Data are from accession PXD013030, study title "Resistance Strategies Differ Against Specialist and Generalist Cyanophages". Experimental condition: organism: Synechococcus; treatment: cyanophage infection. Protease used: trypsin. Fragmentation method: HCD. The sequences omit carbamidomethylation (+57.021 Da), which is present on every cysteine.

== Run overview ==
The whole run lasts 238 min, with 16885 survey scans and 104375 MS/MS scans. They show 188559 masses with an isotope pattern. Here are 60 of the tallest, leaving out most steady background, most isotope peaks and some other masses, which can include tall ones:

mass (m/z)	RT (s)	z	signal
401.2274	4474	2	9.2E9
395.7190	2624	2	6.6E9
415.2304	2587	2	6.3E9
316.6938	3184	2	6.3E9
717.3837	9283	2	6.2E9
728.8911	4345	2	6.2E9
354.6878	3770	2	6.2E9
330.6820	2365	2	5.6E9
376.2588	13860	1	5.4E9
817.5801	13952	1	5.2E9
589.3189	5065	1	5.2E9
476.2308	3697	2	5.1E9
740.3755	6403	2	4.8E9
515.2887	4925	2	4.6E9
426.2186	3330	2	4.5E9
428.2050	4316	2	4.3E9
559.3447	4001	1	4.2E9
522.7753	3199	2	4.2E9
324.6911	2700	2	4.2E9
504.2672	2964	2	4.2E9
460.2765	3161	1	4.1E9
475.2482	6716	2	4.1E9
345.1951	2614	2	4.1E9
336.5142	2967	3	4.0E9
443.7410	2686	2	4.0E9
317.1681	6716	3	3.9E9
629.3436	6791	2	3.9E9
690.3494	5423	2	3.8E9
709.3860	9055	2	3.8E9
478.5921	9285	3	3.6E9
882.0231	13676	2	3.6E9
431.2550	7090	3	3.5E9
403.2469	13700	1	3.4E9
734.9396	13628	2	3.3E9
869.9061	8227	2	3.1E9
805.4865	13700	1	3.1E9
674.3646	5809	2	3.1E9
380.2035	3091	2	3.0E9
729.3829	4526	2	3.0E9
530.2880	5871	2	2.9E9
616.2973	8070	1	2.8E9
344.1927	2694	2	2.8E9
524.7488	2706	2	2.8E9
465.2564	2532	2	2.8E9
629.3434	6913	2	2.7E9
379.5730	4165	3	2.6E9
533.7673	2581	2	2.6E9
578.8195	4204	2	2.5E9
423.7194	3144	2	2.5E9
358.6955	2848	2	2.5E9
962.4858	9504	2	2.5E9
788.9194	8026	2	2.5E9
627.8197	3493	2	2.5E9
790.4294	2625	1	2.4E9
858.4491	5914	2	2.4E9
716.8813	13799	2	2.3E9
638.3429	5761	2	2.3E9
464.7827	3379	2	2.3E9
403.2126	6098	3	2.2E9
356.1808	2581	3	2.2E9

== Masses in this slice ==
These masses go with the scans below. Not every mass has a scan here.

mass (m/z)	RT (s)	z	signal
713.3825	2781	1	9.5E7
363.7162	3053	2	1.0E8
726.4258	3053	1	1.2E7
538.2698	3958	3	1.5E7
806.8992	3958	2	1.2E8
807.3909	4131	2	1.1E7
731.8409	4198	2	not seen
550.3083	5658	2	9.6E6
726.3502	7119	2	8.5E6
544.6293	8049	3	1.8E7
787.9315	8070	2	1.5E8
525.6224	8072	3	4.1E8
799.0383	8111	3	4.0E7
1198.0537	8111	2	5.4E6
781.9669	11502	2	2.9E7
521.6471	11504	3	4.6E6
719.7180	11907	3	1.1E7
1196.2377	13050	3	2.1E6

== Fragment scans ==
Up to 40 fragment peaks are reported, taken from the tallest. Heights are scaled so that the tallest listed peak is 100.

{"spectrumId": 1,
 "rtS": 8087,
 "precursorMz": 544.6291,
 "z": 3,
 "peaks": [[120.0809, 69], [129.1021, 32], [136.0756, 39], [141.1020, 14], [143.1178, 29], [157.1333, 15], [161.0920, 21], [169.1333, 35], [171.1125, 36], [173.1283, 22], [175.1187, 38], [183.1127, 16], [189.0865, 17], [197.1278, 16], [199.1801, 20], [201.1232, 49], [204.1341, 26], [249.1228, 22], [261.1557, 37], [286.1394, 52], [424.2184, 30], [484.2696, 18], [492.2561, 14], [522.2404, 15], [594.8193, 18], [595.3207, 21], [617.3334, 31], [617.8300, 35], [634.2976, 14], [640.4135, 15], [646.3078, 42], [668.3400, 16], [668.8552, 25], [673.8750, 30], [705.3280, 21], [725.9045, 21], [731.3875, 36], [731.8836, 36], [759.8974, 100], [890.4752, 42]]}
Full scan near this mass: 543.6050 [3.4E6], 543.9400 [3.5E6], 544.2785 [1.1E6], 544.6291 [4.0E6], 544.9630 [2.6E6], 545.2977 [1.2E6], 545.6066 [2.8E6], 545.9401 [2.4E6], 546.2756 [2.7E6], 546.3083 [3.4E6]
Candidate sequences: not identified

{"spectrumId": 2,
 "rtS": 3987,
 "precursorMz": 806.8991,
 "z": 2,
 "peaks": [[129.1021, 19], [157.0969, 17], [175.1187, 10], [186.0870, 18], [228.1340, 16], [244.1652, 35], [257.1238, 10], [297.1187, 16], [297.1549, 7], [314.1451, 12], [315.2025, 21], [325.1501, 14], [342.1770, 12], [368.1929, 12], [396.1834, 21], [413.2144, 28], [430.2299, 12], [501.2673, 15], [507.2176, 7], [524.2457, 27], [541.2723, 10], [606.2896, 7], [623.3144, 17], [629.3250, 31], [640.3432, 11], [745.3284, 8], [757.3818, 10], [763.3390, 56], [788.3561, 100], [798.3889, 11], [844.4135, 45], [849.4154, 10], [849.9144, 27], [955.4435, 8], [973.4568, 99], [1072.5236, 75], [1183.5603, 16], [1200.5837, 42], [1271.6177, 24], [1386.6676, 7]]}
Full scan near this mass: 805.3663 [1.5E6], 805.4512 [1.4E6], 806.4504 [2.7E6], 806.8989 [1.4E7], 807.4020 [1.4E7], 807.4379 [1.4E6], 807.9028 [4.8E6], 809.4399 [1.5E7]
Candidate sequences:
  GVANAQVESQGAADAPK | confident
Labelled peaks: 973.4568 -> y_10; 1072.5236 -> y_11; 844.4135 -> y_9; 1200.5837 -> y_12; 244.1652 -> y_2; 629.3250 -> y_7; 413.2144 -> b_5; 524.2457 -> b_6-NH3; 1271.6177 -> y_13; 315.2025 -> y_3; 396.1834 -> b_5-NH3; 129.1021 -> a_2; 186.0870 -> int AN; 157.0969 -> b_2; 623.3144 -> b_7-NH3; 228.1340 -> b_3; 1183.5603 -> b_13; 501.2673 -> y_5; 325.1501 -> b_4-NH3; 342.1770 -> b_4; 430.2299 -> y_4; 314.1451 -> int NAQ; 798.3889 -> parent-NH3²⁺; 640.3432 -> b_7; 757.3818 -> y_8; 257.1238 -> int ANA; 541.2723 -> b_6; 955.4435 -> y_10-H2O

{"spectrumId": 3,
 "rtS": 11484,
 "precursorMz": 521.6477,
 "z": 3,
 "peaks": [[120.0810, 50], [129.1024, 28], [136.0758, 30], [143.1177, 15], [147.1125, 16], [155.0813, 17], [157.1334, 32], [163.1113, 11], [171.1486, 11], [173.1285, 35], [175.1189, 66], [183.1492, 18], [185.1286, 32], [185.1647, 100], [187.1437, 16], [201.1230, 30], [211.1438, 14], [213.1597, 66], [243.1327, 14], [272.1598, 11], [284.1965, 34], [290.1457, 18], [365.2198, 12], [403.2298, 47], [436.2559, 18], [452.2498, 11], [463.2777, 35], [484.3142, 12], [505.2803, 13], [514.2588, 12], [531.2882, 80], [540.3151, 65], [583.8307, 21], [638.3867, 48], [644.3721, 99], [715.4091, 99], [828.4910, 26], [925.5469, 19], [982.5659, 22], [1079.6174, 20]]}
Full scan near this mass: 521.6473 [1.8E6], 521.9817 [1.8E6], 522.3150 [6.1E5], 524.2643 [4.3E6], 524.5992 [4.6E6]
Candidate sequences:
  VLALSPGPLALQLDR | confident
Labelled peaks: 185.1647 -> a_2; 644.3721 -> y_5; 715.4091 -> y_6; 531.2882 -> y_4; 213.1597 -> b_2; 175.1189 -> y_1; 540.3151 -> y_10²⁺; 638.3867 -> b_7; 403.2298 -> y_3; 463.2777 -> y_8²⁺; 173.1285 -> int LS-CO; 284.1965 -> b_3; 157.1334 -> int LA-CO; 185.1286 -> int LA; 201.1230 -> int LS; 828.4910 -> y_7; 982.5659 -> y_9; 583.8307 -> y_11²⁺; 1079.6174 -> y_10; 925.5469 -> y_8; 436.2559 -> int PGPLA; 183.1492 -> int PL-CO; 290.1457 -> y_2; 155.0813 -> int PG; 211.1438 -> int PL; 514.2588 -> y_4-NH3; 365.2198 -> int PGPL; 484.3142 -> b_5; 272.1598 -> int ALS

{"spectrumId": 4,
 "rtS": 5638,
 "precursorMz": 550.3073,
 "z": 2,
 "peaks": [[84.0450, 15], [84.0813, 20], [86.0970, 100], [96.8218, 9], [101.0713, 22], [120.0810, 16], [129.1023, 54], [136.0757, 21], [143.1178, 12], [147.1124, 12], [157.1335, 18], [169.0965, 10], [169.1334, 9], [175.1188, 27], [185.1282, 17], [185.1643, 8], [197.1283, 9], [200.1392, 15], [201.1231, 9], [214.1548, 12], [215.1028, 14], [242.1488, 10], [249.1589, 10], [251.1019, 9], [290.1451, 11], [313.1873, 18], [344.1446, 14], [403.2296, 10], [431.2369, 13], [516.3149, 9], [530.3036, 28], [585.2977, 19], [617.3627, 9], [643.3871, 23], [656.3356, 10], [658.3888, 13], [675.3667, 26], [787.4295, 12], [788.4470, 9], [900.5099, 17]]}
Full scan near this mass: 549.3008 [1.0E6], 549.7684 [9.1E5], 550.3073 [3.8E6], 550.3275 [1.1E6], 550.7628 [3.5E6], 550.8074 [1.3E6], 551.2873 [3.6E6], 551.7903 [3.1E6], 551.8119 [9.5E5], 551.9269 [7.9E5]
Candidate sequences:
  VDELIVAQGR | confident
Labelled peaks: 86.0970 -> immonium L/I; 530.3036 -> y_5; 175.1188 -> y_1; 643.3871 -> y_6; 101.0713 -> immonium Q; 84.0450 -> immonium E-H2O; 344.1446 -> b_3; 215.1028 -> b_2; 431.2369 -> y_4

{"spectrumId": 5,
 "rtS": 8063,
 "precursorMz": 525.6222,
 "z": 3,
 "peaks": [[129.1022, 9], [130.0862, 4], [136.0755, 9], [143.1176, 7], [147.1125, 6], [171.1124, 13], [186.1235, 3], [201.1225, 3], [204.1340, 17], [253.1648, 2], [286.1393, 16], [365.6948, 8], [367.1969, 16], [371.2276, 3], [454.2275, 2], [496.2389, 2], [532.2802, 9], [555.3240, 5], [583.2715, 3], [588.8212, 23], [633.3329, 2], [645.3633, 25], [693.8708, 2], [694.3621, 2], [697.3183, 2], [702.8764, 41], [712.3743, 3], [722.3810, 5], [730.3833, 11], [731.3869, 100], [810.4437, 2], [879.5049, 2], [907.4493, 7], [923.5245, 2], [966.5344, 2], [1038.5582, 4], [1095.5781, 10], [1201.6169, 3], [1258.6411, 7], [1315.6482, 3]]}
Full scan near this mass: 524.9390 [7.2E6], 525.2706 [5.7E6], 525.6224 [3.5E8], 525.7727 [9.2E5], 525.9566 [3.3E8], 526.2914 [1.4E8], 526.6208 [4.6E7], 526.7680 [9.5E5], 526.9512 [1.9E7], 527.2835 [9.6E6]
Candidate sequences:
  LGDLLRPLNSEYGK | confident
Labelled peaks: 731.3869 -> y_13²⁺; 702.8764 -> y_12²⁺; 645.3633 -> y_11²⁺; 588.8212 -> y_10²⁺; 204.1340 -> y_2; 367.1969 -> y_3; 286.1393 -> b_3; 171.1124 -> b_2; 532.2802 -> y_9²⁺; 129.1022 -> y_1-H2O; 136.0755 -> immonium Y; 907.4493 -> y_8; 143.1176 -> a_2; 147.1125 -> y_1; 722.3810 -> y_13-H2O²⁺; 130.0862 -> y_1-NH3; 186.1235 -> y_2-H2O; 583.2715 -> y_5; 694.3621 -> y_12-NH3²⁺; 454.2275 -> y_8²⁺; 496.2389 -> y_4; 697.3183 -> y_6; 693.8708 -> y_12-H2O²⁺

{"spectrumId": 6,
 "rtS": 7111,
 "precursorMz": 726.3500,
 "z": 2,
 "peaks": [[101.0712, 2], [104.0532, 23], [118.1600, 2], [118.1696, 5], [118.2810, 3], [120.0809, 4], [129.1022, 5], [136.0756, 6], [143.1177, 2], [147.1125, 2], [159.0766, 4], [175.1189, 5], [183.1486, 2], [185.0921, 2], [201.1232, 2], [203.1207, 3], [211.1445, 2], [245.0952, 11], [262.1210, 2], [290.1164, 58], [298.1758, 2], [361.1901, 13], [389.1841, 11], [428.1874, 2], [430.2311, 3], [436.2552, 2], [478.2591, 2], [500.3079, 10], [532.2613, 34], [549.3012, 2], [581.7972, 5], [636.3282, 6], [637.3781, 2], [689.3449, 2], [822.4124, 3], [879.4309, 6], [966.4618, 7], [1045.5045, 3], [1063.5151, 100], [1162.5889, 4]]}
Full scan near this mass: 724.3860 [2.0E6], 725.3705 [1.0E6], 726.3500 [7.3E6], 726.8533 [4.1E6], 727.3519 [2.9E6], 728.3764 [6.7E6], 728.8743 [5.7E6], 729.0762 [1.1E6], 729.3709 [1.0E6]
Candidate sequences:
  TGMVPSGWSATTTR | confident
Labelled peaks: 1063.5151 -> y_10; 290.1164 -> b_3; 532.2613 -> y_10²⁺; 104.0532 -> immonium M; 361.1901 -> a_4; 389.1841 -> b_4; 966.4618 -> y_9; 636.3282 -> y_6; 879.4309 -> y_8; 581.7972 -> y_11²⁺; 175.1189 -> y_1; 159.0766 -> b_2; 1162.5889 -> y_11; 822.4124 -> y_7; 1045.5045 -> y_10-H2O; 185.0921 -> int PS; 262.1210 -> a_3; 549.3012 -> y_5; 478.2591 -> y_4

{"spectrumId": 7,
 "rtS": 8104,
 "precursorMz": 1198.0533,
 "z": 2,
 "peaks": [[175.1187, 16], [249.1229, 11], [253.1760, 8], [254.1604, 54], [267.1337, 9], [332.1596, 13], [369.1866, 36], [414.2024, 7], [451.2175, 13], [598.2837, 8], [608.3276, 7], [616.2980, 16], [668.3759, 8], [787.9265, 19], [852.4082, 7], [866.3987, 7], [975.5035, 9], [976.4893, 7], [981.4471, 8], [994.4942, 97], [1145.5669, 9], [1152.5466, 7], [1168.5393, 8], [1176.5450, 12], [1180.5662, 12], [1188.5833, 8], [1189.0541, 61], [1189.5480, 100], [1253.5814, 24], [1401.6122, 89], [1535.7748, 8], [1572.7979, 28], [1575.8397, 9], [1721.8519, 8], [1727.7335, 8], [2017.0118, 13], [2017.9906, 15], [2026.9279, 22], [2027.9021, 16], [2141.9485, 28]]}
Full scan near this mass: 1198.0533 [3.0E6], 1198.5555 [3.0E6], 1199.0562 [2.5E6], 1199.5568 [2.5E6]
Candidate sequences:
  RPDVISPGGN[Deamidated]AYGEEMTATCLR | probable
Labelled peaks: 1189.5480 -> parent-NH3²⁺; 994.4942 -> b_10; 1401.6122 -> y_12; 1189.0541 -> parent-H2O²⁺; 254.1604 -> b_2; 369.1866 -> b_3; 2141.9485 -> y_20; 2026.9279 -> y_19; 175.1187 -> y_1; 981.4471 -> y_8; 668.3759 -> b_6; 1727.7335 -> y_16; 852.4082 -> y_7; 976.4893 -> b_10-H2O

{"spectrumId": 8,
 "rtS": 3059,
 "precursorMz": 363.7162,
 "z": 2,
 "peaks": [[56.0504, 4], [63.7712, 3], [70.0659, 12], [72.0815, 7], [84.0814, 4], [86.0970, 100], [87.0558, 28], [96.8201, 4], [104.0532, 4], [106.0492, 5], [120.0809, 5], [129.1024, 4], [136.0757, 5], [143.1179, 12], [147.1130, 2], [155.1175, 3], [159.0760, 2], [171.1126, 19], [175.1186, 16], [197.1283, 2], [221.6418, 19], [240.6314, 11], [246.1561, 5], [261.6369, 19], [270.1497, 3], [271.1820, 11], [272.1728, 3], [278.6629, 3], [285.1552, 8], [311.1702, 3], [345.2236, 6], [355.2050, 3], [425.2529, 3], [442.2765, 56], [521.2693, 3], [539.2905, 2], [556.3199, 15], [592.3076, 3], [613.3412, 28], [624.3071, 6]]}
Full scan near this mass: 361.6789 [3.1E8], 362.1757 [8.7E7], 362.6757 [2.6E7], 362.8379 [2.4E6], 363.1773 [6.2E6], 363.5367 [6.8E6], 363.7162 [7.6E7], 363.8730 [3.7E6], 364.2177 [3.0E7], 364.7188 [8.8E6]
Candidate sequences:
  LGNPVAR | confident
Labelled peaks: 86.0970 -> immonium L/I; 442.2765 -> y_4; 87.0558 -> immonium N; 613.3412 -> y_6; 171.1126 -> b_2; 221.6418 -> y_4²⁺; 175.1186 -> y_1; 556.3199 -> y_5; 70.0659 -> immonium P; 143.1179 -> a_2; 285.1552 -> b_3; 72.0815 -> immonium V; 345.2236 -> y_3; 246.1561 -> y_2; 278.6629 -> y_5²⁺; 425.2529 -> y_4-NH3; 355.2050 -> parent-NH3²⁺; 270.1497 -> y_5-NH3²⁺; 311.1702 -> int NPV; 539.2905 -> y_5-NH3; 197.1283 -> int PV

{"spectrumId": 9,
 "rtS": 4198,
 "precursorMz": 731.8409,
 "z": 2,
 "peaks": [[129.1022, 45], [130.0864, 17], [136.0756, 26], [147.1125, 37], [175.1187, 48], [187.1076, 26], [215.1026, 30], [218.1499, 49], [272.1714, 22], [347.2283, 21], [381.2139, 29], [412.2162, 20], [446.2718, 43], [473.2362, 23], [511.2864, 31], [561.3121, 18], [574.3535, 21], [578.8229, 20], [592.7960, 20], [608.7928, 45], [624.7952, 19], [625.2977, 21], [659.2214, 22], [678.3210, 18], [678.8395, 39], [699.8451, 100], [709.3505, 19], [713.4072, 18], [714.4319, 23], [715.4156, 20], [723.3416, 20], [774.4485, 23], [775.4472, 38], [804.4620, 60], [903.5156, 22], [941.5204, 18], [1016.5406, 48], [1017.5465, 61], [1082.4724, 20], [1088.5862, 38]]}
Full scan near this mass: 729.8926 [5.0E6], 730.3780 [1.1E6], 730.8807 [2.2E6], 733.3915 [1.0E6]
Candidate sequences:
  DVCM[Oxidation]HPVQVYAK | confident
Labelled peaks: 699.8451 -> parent-CH4SO²⁺; 804.4620 -> y_7; 218.1499 -> y_2; 129.1022 -> y_1-H2O; 147.1125 -> y_1; 215.1026 -> b_2; 381.2139 -> y_3; 187.1076 -> a_2; 136.0756 -> immonium Y; 659.2214 -> b_5; 625.2977 -> y_10²⁺ M+1; 592.7960 -> y_10-CH4SO²⁺; 1082.4724 -> b_9; 624.7952 -> y_10²⁺; 941.5204 -> y_8; 130.0864 -> y_1-NH3

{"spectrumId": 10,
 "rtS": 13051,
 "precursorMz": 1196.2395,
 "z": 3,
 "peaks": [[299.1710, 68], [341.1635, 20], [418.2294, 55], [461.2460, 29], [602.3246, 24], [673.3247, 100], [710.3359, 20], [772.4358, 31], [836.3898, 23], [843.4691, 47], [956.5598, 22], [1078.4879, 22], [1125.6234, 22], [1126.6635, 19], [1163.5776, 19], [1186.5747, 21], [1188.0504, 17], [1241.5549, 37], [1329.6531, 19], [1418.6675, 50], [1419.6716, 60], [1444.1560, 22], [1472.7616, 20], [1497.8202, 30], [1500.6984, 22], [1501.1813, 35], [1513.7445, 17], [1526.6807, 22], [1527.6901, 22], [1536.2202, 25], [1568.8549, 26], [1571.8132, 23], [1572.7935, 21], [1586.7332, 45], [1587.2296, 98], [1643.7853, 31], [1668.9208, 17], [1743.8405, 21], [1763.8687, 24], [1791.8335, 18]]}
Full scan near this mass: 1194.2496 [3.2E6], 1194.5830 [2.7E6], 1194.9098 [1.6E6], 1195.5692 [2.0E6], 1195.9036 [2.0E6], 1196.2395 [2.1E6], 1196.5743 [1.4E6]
Candidate sequences: not identified

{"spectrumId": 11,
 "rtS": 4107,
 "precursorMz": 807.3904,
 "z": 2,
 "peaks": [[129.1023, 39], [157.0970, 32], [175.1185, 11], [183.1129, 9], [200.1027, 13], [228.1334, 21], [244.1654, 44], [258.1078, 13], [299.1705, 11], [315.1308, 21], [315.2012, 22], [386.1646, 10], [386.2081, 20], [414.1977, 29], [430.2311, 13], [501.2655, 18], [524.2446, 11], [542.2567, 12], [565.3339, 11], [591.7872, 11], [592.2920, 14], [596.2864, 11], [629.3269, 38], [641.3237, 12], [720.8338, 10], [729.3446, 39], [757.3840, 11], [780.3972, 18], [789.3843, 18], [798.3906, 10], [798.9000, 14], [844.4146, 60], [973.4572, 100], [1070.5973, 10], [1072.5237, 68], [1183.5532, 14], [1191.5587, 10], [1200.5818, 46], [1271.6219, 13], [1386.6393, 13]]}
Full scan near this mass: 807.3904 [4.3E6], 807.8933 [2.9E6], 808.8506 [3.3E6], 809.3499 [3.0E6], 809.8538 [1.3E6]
Against scan 2, the neutral mass is about 0.98 Da heavier. The peaks in common include that scan's y_5, y_7, y_8, y_9, y_10, y_11, y_12 and y_13. Moved by the same mass: that scan's b_5 to 414.1977, b_6 to 542.2567, b_7 to 641.3237.
Candidate sequences:
  GVAN[Deamidated]AQVESQGAADAPK | confident
Labelled peaks: 973.4572 -> y_10; 1072.5237 -> y_11; 844.4146 -> y_9; 1200.5818 -> y_12; 244.1654 -> y_2; 129.1023 -> a_2; 729.3446 -> y_15²⁺; 629.3269 -> y_7; 157.0970 -> b_2; 414.1977 -> b_5; 315.2012 -> y_3; 315.1308 -> int N[Deamidated]AQ; 228.1334 -> b_3; 501.2655 -> y_5; 1183.5532 -> y_12-NH3; 592.2920 -> y_12-H2O²⁺ M+1; 1386.6393 -> y_14; 258.1078 -> int AN[Deamidated]A; 1271.6219 -> y_13; 430.2311 -> y_4; 200.1027 -> int AQ; 542.2567 -> b_6; 641.3237 -> b_7; 757.3840 -> y_8; 591.7872 -> y_12-H2O²⁺; 524.2446 -> b_6-H2O; 299.1705 -> int AQV; 798.3906 -> parent-H2O²⁺; 720.8338 -> y_15-NH3²⁺; 386.1646 -> int AN[Deamidated]AQ

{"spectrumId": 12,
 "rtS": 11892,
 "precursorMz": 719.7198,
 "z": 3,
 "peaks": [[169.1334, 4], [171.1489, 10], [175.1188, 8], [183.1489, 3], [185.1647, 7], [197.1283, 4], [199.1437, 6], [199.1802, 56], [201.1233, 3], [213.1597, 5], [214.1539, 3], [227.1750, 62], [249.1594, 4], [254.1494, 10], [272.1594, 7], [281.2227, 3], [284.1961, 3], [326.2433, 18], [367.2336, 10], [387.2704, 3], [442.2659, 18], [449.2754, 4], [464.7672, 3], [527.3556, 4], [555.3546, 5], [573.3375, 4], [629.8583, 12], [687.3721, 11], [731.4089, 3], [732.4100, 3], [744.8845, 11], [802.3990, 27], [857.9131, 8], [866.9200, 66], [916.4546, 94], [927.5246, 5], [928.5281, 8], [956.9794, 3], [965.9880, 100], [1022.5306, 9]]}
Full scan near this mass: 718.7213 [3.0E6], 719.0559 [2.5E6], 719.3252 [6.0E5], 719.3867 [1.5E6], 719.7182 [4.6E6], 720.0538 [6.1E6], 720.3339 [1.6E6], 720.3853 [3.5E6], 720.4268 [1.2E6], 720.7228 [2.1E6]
Candidate sequences:
  LLVVEDDDSIRETVGEVLR | confident
Labelled peaks: 965.9880 -> y_17²⁺; 916.4546 -> y_16²⁺; 866.9200 -> y_15²⁺; 227.1750 -> b_2; 199.1802 -> a_2; 802.3990 -> y_14²⁺; 326.2433 -> b_3; 629.8583 -> y_11²⁺; 687.3721 -> y_12²⁺; 744.8845 -> y_13²⁺; 171.1489 -> int VV-CO; 1022.5306 -> y_18²⁺; 175.1188 -> y_1; 857.9131 -> y_15-H2O²⁺; 185.1647 -> int LV-CO; 199.1437 -> int VV; 213.1597 -> int LV; 573.3375 -> y_5; 201.1233 -> int SI; 387.2704 -> y_3; 956.9794 -> y_17-H2O²⁺

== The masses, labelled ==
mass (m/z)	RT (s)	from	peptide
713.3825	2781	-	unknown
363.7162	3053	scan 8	LGNPVAR
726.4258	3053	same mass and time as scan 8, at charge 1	LGNPVAR
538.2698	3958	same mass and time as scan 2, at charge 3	GVANAQVESQGAADAPK
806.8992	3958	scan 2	GVANAQVESQGAADAPK
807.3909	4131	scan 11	GVAN[Deamidated]AQVESQGAADAPK
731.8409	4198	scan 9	DVCM[Oxidation]HPVQVYAK
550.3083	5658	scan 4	VDELIVAQGR
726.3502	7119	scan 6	TGMVPSGWSATTTR
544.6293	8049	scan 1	unknown
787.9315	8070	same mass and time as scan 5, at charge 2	LGDLLRPLNSEYGK
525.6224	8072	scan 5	LGDLLRPLNSEYGK
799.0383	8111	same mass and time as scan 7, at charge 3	RPDVISPGGN[Deamidated]AYGEEMTATCLR
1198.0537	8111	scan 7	RPDVISPGGN[Deamidated]AYGEEMTATCLR
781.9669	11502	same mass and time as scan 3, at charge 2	VLALSPGPLALQLDR
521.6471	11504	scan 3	VLALSPGPLALQLDR
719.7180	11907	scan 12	LLVVEDDDSIRETVGEVLR
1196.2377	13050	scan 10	unknown